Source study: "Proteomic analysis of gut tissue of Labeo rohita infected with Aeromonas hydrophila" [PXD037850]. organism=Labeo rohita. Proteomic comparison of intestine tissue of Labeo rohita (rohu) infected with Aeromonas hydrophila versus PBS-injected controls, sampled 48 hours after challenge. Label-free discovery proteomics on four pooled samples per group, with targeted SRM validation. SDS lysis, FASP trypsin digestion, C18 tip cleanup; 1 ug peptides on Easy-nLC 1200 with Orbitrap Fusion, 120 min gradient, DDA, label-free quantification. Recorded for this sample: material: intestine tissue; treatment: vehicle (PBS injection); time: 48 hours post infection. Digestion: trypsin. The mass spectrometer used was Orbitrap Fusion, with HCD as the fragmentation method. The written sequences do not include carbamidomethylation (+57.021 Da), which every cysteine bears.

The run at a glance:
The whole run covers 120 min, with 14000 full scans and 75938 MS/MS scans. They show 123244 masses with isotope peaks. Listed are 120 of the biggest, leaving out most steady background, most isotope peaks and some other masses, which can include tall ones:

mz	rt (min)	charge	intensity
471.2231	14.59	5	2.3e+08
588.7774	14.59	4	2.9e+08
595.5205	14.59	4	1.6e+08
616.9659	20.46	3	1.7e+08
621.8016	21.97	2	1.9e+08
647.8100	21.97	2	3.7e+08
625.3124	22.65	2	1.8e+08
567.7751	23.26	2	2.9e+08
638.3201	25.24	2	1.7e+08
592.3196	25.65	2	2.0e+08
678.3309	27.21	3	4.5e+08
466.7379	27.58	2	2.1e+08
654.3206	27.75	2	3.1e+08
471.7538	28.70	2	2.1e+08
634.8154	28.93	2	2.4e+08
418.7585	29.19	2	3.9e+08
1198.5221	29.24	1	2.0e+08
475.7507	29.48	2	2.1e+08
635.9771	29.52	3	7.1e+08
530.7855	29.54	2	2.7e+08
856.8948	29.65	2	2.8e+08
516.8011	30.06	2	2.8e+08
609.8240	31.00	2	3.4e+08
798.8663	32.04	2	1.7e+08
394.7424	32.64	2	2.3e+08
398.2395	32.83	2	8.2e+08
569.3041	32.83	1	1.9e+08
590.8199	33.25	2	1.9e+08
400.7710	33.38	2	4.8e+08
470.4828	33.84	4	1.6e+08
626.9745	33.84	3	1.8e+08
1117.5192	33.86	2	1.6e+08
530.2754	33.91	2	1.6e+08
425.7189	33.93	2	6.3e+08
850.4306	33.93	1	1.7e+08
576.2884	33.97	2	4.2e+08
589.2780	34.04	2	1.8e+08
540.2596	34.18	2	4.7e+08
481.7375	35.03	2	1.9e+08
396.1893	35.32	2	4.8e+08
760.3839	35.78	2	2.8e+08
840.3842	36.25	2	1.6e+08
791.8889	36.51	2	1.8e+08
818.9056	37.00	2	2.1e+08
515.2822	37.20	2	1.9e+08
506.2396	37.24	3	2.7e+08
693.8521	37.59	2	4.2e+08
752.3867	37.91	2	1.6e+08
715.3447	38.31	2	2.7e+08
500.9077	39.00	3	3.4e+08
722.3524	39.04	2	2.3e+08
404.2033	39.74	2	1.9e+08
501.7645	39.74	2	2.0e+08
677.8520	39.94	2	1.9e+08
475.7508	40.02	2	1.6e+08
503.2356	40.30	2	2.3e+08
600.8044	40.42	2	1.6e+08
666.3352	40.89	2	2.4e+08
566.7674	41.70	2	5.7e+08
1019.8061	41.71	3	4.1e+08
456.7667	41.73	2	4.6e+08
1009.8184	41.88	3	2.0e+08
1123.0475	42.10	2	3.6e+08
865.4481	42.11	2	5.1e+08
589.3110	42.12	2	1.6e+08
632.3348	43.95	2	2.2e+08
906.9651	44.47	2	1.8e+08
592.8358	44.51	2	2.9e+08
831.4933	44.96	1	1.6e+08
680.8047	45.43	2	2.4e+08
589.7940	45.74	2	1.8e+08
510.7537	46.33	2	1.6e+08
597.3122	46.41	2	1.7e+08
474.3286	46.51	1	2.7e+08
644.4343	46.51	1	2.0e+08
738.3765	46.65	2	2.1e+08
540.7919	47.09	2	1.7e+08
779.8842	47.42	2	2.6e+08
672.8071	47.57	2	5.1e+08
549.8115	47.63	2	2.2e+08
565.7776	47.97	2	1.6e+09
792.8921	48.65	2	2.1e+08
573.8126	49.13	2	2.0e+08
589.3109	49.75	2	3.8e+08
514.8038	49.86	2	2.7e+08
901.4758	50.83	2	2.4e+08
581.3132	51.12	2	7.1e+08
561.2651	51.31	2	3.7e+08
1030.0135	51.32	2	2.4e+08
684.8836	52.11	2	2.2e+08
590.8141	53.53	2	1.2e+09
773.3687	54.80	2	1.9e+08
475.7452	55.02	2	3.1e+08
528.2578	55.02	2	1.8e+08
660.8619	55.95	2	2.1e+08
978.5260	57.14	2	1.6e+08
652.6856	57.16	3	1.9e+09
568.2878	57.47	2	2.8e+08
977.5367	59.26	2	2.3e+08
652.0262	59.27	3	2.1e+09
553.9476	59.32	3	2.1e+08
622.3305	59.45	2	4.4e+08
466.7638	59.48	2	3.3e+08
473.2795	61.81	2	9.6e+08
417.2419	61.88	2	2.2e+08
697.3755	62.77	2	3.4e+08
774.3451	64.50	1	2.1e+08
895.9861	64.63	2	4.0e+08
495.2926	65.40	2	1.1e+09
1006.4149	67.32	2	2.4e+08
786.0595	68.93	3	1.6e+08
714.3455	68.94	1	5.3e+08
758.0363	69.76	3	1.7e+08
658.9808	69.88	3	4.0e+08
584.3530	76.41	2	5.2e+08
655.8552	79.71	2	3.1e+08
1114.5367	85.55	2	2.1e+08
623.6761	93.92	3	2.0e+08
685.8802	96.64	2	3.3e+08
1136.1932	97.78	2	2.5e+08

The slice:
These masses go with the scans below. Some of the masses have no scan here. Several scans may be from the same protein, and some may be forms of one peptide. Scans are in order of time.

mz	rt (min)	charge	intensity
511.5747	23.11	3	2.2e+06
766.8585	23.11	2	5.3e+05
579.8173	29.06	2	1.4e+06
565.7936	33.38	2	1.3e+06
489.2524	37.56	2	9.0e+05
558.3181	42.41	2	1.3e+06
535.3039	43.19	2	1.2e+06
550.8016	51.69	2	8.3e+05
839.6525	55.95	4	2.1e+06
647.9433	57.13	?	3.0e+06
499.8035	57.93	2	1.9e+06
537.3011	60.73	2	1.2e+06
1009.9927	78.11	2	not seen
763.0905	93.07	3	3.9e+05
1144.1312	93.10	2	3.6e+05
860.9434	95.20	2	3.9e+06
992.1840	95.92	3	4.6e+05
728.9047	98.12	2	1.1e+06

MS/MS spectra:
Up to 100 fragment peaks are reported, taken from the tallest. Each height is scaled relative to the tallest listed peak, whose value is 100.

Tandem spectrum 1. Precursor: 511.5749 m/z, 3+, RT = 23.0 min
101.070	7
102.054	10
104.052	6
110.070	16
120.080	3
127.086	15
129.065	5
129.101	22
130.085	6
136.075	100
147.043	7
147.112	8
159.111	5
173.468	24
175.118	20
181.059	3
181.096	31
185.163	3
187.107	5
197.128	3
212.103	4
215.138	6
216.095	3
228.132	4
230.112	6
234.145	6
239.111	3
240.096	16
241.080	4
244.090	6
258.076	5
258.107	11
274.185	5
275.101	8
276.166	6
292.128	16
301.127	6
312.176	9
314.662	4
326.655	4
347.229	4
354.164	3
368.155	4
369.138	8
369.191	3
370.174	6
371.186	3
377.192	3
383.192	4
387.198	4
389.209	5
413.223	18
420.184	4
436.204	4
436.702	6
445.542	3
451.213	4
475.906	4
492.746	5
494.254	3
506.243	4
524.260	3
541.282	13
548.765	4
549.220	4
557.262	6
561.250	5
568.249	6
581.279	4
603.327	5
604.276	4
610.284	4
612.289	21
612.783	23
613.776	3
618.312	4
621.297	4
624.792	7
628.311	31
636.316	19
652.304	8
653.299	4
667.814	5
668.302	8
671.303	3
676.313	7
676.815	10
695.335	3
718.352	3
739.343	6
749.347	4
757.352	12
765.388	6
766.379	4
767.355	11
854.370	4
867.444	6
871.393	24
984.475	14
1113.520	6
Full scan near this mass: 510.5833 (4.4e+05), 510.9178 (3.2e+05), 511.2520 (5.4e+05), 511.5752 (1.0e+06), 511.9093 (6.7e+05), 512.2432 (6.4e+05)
Explained peaks:
mz,ion
101.070,imm Q
102.054,imm E
110.070,imm H
136.075,imm Y
175.118,y1+
212.103,internal QT-H2O
216.095,internal SQ
228.132,internal LN
230.112,internal QT
239.111,internal TH
240.096,internal QE-H2O
244.090,internal NE
258.107,internal QE
275.101,b2-NH3+
292.128,b2+
312.176,y2+
314.662,y5++
370.174,y6-H2O++
413.223,y3+
420.184,b3+
436.204,y7++
492.746,y8++
524.260,y4-NH3+
541.282,y4+
549.220,b4+
557.262,y9++
612.289,y10-H2O++
612.783,y10-NH3++
621.297,y10++
628.311,y5+
676.313,y11-H2O++
676.815,y11-NH3++
739.343,y6-H2O+
757.352,y6+
854.370,y7-NH3+
871.393,y7+
984.475,y8+
1113.520,y9+
Likeliest peptide: YQQELNESQTHR, almost certain, 99%
From: Desmoplakin-like isoform X1 (ROHU_014574, A0A498NST9)
Further peaks fit a co-eluting peptide: KHQEELMSSDTVK (3+, m/z 511.25): y1+ 147.112, y3+ 347.229, y6+ 636.316, b5+ 652.304, b6+ 765.388, y7+ 767.355

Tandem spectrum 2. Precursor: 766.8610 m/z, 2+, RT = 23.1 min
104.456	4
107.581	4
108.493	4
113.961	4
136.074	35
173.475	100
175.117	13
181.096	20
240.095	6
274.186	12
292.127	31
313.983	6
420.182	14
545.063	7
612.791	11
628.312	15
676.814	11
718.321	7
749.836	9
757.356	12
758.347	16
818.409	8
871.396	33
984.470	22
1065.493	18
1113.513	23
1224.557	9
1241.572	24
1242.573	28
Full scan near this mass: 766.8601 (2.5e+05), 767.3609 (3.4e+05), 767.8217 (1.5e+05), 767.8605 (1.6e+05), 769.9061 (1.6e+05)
The same neutral mass as scan 1, at another charge and at about the same time. The peaks in common include scan 1's b2+, b3+, y1+, y5+, y6+, y7+, y8+ and y9+.
Explained peaks:
mz,ion
136.074,imm Y
175.117,y1+
292.127,b2+
420.182,b3+
612.791,y10-NH3++
628.312,y5+
676.814,y11-NH3++
757.356,y6+
758.347,p-NH3++
871.396,y7+
984.470,y8+
1113.513,y9+
1224.557,y10-NH3+
1241.572,y10+
1242.573,y10+ isotope
Likeliest peptide: YQQELNESQTHR, almost certain, 99%
From: Desmoplakin-like isoform X1 (ROHU_014574, A0A498NST9)

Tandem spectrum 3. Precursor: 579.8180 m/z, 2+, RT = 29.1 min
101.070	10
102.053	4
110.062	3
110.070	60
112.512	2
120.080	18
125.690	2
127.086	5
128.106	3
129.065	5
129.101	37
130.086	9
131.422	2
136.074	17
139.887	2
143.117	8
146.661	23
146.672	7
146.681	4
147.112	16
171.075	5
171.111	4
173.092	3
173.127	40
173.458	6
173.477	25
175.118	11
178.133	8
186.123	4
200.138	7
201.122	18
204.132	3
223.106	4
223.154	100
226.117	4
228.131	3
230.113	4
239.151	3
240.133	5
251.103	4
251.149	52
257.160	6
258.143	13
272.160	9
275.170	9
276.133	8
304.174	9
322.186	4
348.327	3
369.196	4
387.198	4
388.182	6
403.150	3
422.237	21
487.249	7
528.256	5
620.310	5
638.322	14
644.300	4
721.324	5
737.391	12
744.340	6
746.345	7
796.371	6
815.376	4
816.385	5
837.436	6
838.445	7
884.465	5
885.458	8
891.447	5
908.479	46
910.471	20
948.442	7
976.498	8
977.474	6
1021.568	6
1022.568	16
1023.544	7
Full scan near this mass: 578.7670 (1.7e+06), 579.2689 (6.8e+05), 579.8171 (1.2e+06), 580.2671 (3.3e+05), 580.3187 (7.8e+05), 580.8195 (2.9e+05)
Explained peaks:
mz,ion
101.070,imm Q
110.070,imm H
120.080,imm F
129.101,y1-H2O+
130.086,y1-NH3+
147.112,y1+
200.138,internal QV-CO
223.154,a2+
228.131,internal QV
230.113,internal TQ
251.149,b2+
257.160,y2-H2O+
258.143,y2-NH3+
272.160,internal IAS
275.170,y2+
276.133,internal FQ
304.174,b3-H2O+
322.186,b3+
369.196,b7++
388.182,internal ASTQ
422.237,y3+
620.310,b6-H2O+
638.322,b6+
737.391,b7+
837.436,y7+
884.465,b8+
891.447,y8-NH3+
908.479,y8+
1021.568,y9+
Likeliest peptide: HIASTQVFQK, almost certain, 99%
From: a variant or close relative of Desmoplakin-like isoform X1 (ROHU_014574, A0A498NST9)

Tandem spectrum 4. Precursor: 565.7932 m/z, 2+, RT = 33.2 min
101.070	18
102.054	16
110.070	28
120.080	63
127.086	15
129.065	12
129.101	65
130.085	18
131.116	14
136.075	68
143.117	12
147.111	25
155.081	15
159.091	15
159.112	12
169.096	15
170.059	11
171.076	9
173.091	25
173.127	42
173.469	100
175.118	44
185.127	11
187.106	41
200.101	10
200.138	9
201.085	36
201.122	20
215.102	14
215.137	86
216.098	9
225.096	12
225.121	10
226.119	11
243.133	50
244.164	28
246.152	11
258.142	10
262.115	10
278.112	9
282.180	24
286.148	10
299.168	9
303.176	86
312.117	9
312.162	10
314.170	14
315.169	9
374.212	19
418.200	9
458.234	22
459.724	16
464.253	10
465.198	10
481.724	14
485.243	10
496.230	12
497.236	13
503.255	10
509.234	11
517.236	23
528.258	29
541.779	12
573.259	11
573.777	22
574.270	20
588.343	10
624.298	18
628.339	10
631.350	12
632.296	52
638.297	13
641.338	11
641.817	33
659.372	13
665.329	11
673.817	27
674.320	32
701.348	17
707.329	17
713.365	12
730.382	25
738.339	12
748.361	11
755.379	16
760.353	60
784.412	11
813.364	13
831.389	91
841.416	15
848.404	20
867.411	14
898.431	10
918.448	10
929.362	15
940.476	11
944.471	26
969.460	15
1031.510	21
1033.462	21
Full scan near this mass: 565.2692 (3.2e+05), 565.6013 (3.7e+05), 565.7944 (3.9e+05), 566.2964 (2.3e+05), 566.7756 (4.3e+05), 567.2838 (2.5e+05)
Explained peaks:
mz,ion
101.070,imm Q
102.054,imm E
159.112,a2+
169.096,b2-H2O+
175.118,y1+
187.106,b2+
282.180,b3-H2O+
286.148,y2-NH3+
303.176,y2+
374.212,y3+
485.243,y4-H2O+
503.255,y4+
632.296,y5+
760.353,y6+
831.389,y7+
944.471,y8+
1031.510,y9+
Likeliest peptide: VSLAQEEAQR, almost certain, 99%
From: Desmoplakin-like isoform X1 (ROHU_014574, A0A498NST9)
Further peaks fit a co-eluting peptide: VDYNLPM[Oxidation]HK (2+, m/z 566.78): y1+ 147.111, b2+ 215.102, y4+ 528.258, y5+ 641.338, y6+ 755.379, y7+ 918.448

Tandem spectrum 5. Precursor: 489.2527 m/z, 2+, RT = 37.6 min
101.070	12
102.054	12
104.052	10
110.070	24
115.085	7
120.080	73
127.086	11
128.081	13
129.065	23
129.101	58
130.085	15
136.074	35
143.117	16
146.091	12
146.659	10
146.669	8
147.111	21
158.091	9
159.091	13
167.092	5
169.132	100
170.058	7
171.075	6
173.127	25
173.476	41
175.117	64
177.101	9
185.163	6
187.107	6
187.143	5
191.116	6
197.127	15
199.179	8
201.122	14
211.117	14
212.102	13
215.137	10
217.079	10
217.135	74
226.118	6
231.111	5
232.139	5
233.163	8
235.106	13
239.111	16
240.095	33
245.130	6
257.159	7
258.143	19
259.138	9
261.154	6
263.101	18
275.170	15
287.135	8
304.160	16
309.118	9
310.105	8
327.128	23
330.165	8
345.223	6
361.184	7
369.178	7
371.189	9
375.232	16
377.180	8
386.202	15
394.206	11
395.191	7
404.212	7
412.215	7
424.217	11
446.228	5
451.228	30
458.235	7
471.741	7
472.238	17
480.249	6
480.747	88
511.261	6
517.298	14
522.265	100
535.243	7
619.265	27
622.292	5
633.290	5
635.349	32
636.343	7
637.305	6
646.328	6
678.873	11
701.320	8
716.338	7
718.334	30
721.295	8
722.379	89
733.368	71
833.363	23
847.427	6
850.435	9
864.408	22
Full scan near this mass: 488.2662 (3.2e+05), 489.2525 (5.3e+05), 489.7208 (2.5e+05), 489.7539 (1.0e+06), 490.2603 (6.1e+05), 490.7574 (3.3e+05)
Explained peaks:
mz,ion
101.070,imm Q
102.054,imm E
104.052,imm M
129.101,y1-H2O+
130.085,y1-NH3+
147.111,y1+
217.135,a2+
245.130,b2+
257.159,y2-H2O+
258.143,y2-NH3+
275.170,y2+
330.165,internal SEL
371.189,internal LEQ
386.202,y3-H2O+
404.212,y3+
480.249,p-H2O++
517.298,y4+
646.328,y5+
716.338,y6-NH3+
733.368,y6+
864.408,y7+
Likeliest peptide: LMSELEQK, almost certain, 99%
From: Desmoplakin-like isoform X1 (ROHU_014574, A0A498NST9)
Further peaks fit a co-eluting peptide: QQSIAFER (2+, m/z 489.75): y1+ 175.117, y2+ 304.160, y3+ 451.228, y4+ 522.265, y5+ 635.349, y6+ 722.379, y7+ 850.435

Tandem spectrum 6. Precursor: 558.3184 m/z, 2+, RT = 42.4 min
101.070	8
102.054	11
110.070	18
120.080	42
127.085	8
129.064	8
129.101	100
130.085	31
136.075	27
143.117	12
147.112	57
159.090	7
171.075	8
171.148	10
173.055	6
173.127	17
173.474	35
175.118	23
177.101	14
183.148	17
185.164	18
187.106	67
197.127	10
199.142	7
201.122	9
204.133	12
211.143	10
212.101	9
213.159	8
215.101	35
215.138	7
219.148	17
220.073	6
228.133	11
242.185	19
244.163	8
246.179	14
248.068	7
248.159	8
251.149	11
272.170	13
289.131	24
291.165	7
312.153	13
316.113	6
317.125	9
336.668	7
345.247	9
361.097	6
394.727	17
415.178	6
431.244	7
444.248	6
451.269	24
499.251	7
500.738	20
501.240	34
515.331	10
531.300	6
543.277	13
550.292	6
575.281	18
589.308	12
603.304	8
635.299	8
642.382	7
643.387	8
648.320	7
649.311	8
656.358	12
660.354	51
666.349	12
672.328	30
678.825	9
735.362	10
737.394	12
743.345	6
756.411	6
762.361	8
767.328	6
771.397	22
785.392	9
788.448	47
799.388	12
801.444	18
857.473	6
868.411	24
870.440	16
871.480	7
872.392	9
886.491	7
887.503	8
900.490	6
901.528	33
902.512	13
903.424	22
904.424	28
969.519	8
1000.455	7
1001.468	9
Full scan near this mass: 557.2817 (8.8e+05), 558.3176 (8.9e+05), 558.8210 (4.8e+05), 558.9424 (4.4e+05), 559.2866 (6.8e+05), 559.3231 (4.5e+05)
Explained peaks:
mz,ion
102.054,imm E
129.101,y1-H2O+
130.085,y1-NH3+
147.112,y1+
187.106,a2+
215.101,b2+
246.179,y2+
316.113,internal AED
345.247,y3+
394.727,y7++
415.178,internal AEDV
451.269,y8++
589.308,y5+
656.358,b6+
660.354,y6+
788.448,y7+
901.528,y8+
969.519,b9+
Likeliest peptide: DVLKAEDVVK, almost certain, 99%
From: Desmoplakin-like isoform X1 (ROHU_014574, A0A498NST9)

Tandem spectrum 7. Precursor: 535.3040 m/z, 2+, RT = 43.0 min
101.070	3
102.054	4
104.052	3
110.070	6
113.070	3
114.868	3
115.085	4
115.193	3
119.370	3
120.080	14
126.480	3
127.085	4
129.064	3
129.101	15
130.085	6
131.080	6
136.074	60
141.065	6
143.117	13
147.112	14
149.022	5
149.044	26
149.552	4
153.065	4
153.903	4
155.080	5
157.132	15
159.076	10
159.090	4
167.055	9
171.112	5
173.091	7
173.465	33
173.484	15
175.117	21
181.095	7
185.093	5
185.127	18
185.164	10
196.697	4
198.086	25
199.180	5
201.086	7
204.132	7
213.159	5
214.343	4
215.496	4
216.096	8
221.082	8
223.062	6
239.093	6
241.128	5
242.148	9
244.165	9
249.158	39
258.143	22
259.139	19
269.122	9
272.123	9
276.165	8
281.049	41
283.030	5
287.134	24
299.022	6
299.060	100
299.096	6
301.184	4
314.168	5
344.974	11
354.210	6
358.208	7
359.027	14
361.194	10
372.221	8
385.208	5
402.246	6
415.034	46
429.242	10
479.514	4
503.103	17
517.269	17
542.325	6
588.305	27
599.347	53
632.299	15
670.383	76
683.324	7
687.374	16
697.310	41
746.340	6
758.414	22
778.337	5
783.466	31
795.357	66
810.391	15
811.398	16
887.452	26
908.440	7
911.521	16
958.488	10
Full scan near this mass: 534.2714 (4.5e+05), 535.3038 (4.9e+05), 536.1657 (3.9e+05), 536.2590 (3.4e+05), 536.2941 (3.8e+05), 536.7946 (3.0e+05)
Explained peaks:
mz,ion
129.101,y1-H2O+
130.085,y1-NH3+
131.080,a2+
141.065,b2-H2O+
147.112,y1+
159.076,b2+
198.086,b3-H2O+
216.096,b3+
242.148,internal GAI
244.165,y2+
259.139,a4+
269.122,b4-H2O+
287.134,b4+
301.184,y3+
358.208,y4+
429.242,y5+
542.325,y6+
599.347,y7+
670.383,y8+
783.466,y9+
911.521,y11+
Likeliest peptide: GTGAIAGLAGGPK, almost certain, 99%
From: Desmoplakin-like isoform X1 (ROHU_014574, A0A498NST9)

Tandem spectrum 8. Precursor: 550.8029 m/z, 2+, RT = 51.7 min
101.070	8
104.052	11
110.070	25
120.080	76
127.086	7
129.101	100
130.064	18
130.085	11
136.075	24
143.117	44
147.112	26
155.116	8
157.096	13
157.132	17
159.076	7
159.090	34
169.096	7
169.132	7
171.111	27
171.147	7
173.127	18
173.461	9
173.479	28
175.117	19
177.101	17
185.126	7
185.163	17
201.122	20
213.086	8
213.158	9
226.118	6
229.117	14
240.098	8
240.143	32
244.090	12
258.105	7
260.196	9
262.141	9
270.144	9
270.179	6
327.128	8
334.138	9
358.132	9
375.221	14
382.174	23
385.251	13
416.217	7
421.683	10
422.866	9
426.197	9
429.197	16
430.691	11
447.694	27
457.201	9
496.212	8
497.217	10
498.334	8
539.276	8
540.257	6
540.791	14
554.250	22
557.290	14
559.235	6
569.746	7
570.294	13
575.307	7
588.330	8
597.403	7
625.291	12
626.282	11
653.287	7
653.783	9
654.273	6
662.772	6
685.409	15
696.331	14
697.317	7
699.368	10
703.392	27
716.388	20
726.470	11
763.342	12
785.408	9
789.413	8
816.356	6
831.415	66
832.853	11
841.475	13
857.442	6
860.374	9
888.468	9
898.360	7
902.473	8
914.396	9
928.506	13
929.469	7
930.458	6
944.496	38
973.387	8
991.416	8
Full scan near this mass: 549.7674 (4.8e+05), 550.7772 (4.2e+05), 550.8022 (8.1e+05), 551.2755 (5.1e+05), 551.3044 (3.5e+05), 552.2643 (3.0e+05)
Explained peaks:
mz,ion
101.070,imm Q
129.101,a2+
130.085,y1-NH3+
147.112,y1+
157.096,b2+
262.141,y2+
270.179,b3+
358.132,internal DQN
375.221,y3+
416.217,y7++
457.201,internal DQNV
588.330,y5+
699.368,y6-NH3+
716.388,y6+
831.415,y7+
944.496,y8+
Likeliest peptide: GVIDQNVLDK, almost certain, 99%
From: Desmoplakin-like isoform X1 (ROHU_014574, A0A498NST9)

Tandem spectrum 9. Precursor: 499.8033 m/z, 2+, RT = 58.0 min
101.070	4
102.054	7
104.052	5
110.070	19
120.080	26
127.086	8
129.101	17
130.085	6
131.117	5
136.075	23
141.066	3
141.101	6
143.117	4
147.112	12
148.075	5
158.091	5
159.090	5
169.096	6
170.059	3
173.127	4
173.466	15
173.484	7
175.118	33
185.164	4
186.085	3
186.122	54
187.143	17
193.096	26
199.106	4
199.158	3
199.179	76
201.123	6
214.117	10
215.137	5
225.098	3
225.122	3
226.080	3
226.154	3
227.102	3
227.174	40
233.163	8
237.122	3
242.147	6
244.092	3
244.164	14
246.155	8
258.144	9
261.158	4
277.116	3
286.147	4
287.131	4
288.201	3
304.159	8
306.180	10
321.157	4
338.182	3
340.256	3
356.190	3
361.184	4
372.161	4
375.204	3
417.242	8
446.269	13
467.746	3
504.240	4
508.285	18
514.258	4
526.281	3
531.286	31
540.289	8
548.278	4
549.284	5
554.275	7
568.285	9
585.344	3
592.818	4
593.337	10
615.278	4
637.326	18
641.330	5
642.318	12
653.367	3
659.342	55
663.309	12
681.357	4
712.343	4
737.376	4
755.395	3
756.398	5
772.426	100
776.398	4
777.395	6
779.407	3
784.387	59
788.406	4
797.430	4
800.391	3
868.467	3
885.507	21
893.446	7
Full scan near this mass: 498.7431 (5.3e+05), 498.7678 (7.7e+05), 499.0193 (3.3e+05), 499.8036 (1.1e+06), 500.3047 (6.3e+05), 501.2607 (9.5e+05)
Explained peaks:
mz,ion
101.070,imm Q
102.054,imm E
158.091,y1-NH3+
175.118,y1+
199.179,a2+
227.174,b2+
286.147,y2-H2O+
287.131,y2-NH3+
304.159,y2+
340.256,b3+
356.190,internal LQN
417.242,y3+
514.258,y4-NH3+
531.286,y4+
641.330,y5-H2O+
642.318,y5-NH3+
659.342,y5+
755.395,y6-NH3+
772.426,y6+
885.507,y7+
Likeliest peptide: LLLQNLER, almost certain, 99%
From: Desmoplakin-like isoform X1 (ROHU_014574, A0A498NST9)

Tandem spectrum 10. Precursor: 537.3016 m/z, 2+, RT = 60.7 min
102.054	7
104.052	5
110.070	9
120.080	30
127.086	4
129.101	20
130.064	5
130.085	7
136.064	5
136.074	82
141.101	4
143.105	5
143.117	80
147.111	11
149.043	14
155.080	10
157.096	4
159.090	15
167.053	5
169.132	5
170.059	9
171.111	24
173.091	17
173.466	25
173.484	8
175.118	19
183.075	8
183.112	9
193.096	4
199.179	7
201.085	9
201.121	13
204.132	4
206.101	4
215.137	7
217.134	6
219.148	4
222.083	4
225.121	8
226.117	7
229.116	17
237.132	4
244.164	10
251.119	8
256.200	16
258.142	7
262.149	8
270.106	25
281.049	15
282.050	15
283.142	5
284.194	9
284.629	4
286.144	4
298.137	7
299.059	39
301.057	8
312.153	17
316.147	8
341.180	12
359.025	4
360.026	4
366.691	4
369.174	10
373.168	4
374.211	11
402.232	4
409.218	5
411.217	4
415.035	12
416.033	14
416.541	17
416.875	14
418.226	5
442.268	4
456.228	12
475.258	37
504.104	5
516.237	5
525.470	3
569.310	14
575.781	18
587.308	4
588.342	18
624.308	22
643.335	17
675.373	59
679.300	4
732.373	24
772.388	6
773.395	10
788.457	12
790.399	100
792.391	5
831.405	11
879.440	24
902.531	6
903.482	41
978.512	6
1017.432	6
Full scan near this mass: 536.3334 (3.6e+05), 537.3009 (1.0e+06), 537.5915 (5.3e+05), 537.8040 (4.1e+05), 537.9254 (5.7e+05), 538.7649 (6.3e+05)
Explained peaks:
mz,ion
143.117,a2+
171.111,b2+
175.118,y1+
256.200,a3+
284.194,b3+
298.137,internal IDS-H2O
316.147,internal IDS
374.211,y3+
475.258,y4+
588.342,y5+
675.373,y6+
772.388,y7-H2O+
790.399,y7+
903.482,y8+
Likeliest peptide: GIIDSITAQR, almost certain, 99%
From: Desmoplakin-like isoform X1 (ROHU_014574, A0A498NST9)

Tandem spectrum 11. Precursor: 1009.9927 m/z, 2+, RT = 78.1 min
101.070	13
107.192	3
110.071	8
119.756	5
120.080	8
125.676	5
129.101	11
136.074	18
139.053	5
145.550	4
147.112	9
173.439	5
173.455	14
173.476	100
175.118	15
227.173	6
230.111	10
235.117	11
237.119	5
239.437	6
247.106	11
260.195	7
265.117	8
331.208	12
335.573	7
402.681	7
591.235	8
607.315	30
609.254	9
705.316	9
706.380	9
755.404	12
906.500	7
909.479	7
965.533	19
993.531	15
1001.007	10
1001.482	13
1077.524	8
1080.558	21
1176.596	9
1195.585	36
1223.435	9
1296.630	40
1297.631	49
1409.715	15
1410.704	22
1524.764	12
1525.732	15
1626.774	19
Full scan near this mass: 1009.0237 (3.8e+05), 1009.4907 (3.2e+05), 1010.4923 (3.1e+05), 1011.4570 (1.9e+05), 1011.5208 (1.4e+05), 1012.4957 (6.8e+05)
Explained peaks:
mz,ion
101.070,imm Q
120.080,imm F
136.074,imm Y
175.118,y1+
230.111,internal TQ
237.119,a2+
247.106,b2-H2O+
265.117,b2+
331.208,y3+
591.235,b5-H2O+
607.315,y5+
609.254,b5+
705.316,b6-NH3+
706.380,y6+
906.500,y8+
993.531,y9+
1080.558,y10+
1195.585,y11+
1296.630,y12+
1297.631,y12+ isotope
1409.715,y13+
1524.764,y14+
Likeliest peptide: YTQTDLTDSSSLVFEGVR selected as M+1, almost certain, 99%
From: Desmoplakin-like isoform X1 (ROHU_014574, A0A498NST9)

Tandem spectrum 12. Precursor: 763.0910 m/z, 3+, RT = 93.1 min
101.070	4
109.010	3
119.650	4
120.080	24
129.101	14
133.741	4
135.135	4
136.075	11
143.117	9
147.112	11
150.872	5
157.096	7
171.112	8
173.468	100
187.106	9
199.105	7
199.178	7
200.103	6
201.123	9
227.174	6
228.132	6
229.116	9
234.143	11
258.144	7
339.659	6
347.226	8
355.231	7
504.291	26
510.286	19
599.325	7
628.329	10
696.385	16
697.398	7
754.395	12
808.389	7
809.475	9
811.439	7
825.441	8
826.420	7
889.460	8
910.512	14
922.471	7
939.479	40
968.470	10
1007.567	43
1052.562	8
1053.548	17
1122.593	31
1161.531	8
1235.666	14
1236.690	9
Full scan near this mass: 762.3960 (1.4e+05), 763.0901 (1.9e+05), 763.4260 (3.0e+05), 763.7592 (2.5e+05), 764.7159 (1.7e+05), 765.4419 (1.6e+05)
Explained peaks:
mz,ion
101.070,imm Q
129.101,y1-H2O+
136.075,imm Y
143.117,internal GI-CO
147.112,y1+
171.112,internal GI
187.106,internal SV
199.105,internal PT
199.178,a2+
200.103,internal QA
201.123,internal LS
227.174,b2+
228.132,internal GGI
229.116,internal ID
234.143,y2+
347.226,y3+
355.231,b3+
504.291,y9++
510.286,y4+
696.385,y6+
754.395,b7+
809.475,y7+
825.441,b8+
910.512,y8+
939.479,b10+
1007.567,y9+
1052.562,b11+
1122.593,y10+
1235.666,y11+
Likeliest peptide: LLQAQEAAGGIIDPTLSVYLSK, almost certain, 99%
From: Desmoplakin-like isoform X1 (ROHU_014574, A0A498NST9)

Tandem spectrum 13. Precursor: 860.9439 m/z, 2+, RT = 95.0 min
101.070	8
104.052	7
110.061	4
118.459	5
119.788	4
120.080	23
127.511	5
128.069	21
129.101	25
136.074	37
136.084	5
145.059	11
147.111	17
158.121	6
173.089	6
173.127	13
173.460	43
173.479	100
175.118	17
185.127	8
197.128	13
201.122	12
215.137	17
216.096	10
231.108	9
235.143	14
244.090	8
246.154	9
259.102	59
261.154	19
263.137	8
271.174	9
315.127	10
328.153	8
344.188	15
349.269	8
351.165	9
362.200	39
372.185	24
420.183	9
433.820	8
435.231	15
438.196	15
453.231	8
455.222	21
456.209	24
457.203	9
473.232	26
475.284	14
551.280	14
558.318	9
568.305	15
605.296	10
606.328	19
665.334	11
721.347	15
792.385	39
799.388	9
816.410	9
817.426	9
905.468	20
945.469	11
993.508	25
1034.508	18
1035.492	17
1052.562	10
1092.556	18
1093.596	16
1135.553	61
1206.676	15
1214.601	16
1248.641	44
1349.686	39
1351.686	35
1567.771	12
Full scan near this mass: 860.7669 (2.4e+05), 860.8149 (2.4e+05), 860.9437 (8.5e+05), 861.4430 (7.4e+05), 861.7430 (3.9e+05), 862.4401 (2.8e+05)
Explained peaks:
mz,ion
104.052,imm M
129.101,y1-H2O+
145.059,b2+
147.111,y1+
185.127,internal LA
197.128,internal LT-H2O
215.137,internal LT
216.096,internal TN
231.108,a3+
259.102,b3+
261.154,y2+
344.188,y3-H2O+
362.200,y3+
372.185,b4+
455.222,b5-H2O+
456.209,b5-NH3+
473.232,b5+
475.284,y4+
568.305,b6-H2O+
606.328,y5+
721.347,y6+
792.385,y7+
816.410,b8+
817.426,y15++
905.468,y8+
1034.508,y9+
1135.553,y10+
1248.641,y11+
1349.686,y12+
Likeliest peptide: SGNLTLTELADMITNK, almost certain, 99%
From: Desmoplakin-like isoform X1 (ROHU_014574, A0A498NST9)

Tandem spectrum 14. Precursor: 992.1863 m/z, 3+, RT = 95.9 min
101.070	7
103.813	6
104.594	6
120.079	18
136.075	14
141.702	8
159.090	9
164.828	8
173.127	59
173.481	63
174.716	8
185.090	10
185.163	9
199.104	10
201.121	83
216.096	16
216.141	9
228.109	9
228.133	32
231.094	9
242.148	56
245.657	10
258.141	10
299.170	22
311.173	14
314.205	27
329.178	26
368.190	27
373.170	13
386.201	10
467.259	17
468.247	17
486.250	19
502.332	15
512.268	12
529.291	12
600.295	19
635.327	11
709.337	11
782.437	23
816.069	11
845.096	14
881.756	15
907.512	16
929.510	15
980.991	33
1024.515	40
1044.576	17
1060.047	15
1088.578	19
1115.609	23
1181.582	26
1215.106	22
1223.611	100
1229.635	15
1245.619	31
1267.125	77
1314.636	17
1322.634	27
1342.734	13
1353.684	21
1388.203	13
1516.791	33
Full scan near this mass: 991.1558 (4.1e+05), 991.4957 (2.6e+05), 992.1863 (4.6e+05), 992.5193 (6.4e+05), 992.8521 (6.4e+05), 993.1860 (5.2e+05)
Explained peaks:
mz,ion
101.070,imm Q
136.075,imm Y
173.127,a2+
185.090,internal SP
201.121,b2+
216.096,internal QS
228.133,internal LN
242.148,internal LQ
299.170,internal LNA
314.205,b3+
329.178,internal LQS
373.170,internal PSST
386.201,internal SLNA
486.250,internal PSSTI
502.332,y4+
512.268,b5-NH3+
529.291,b5+
907.512,y7+
980.991,y17++
1044.576,y8+
1115.609,y9+
1215.106,y22-NH3++
1223.611,y22++
1229.635,y10+
1267.125,y23++
1322.634,y24-NH3++
1342.734,y11+
1516.791,y13+
Likeliest peptide: TVLQSPSSTISEEVSSLNAHYLELLTR, highly likely, 90%
From: Desmoplakin-like isoform X1 (ROHU_014574, A0A498NST9)

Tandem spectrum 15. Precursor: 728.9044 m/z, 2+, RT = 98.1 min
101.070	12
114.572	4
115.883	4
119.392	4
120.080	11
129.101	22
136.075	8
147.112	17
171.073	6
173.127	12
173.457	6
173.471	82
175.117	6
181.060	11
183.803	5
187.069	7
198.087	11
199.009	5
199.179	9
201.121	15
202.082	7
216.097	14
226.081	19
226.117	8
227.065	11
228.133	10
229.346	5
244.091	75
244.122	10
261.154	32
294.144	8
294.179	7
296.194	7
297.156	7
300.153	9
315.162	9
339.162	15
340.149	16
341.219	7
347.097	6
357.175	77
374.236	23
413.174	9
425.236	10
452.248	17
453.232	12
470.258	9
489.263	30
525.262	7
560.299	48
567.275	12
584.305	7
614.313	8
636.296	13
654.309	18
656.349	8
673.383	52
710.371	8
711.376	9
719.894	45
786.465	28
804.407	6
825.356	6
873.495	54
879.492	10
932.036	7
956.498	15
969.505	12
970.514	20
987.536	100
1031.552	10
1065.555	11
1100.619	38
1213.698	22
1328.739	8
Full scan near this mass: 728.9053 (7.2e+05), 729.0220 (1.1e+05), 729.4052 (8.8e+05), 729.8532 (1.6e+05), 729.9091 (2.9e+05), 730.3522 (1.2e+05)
Explained peaks:
mz,ion
101.070,a1+
129.101,y1-H2O+
147.112,y1+
173.127,internal SL-CO
187.069,internal AD
201.121,internal SL
202.082,internal NS
216.097,a2+
226.081,b2-H2O+
227.065,b2-NH3+
228.133,internal LN
244.091,b2+
261.154,y2+
297.156,internal LNS-H2O
300.153,internal LAD
315.162,internal LNS
339.162,b3-H2O+
340.149,b3-NH3+
357.175,b3+
374.236,y3+
452.248,b4-H2O+
453.232,b4-NH3+
470.258,b4+
489.263,y4+
560.299,y5+
567.275,b5-NH3+
584.305,b5+
654.309,b6-NH3+
656.349,y6-NH3+
673.383,y6+
719.894,p-H2O++
786.465,y7+
873.495,y8+
879.492,b8-H2O+
970.514,y9-NH3+
987.536,y9+
1065.555,b10-H2O+
1100.619,y10+
1213.698,y11+
1328.739,y12+
Likeliest peptide: QDLLNSLLADLNK, almost certain, 99%
From: Desmoplakin-like isoform X1 (ROHU_014574, A0A498NST9)

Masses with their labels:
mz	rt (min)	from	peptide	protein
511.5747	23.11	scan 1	YQQELNESQTHR	Desmoplakin-like isoform X1 (A0A498NST9)
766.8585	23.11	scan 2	YQQELNESQTHR	Desmoplakin-like isoform X1 (A0A498NST9)
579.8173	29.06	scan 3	HIASTQVFQK	a variant or close relative of Desmoplakin-like isoform X1 (A0A498NST9)
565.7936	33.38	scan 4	VSLAQEEAQR	Desmoplakin-like isoform X1 (A0A498NST9)
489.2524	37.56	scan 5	LMSELEQK	Desmoplakin-like isoform X1 (A0A498NST9)
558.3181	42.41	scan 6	DVLKAEDVVK	Desmoplakin-like isoform X1 (A0A498NST9)
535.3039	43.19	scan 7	GTGAIAGLAGGPK	Desmoplakin-like isoform X1 (A0A498NST9)
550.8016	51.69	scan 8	GVIDQNVLDK	Desmoplakin-like isoform X1 (A0A498NST9)
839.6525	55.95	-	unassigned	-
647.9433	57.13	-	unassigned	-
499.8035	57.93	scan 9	LLLQNLER	Desmoplakin-like isoform X1 (A0A498NST9)
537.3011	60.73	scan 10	GIIDSITAQR	Desmoplakin-like isoform X1 (A0A498NST9)
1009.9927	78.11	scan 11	YTQTDLTDSSSLVFEGVR selected as M+1	Desmoplakin-like isoform X1 (A0A498NST9)
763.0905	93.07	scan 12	LLQAQEAAGGIIDPTLSVYLSK	Desmoplakin-like isoform X1 (A0A498NST9)
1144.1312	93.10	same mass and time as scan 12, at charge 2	LLQAQEAAGGIIDPTLSVYLSK	Desmoplakin-like isoform X1 (A0A498NST9)
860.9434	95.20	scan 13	SGNLTLTELADMITNK	Desmoplakin-like isoform X1 (A0A498NST9)
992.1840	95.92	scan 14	TVLQSPSSTISEEVSSLNAHYLELLTR	Desmoplakin-like isoform X1 (A0A498NST9)
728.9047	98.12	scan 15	QDLLNSLLADLNK	Desmoplakin-like isoform X1 (A0A498NST9)

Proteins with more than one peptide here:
- Scans 1, 2, 3, 4, 5, 6, 7, 8, 9, 10, 11, 12, 13, 14 and 15: 14 peptides of Desmoplakin-like isoform X1 (ROHU_014574, A0A498NST9) or of its close relatives.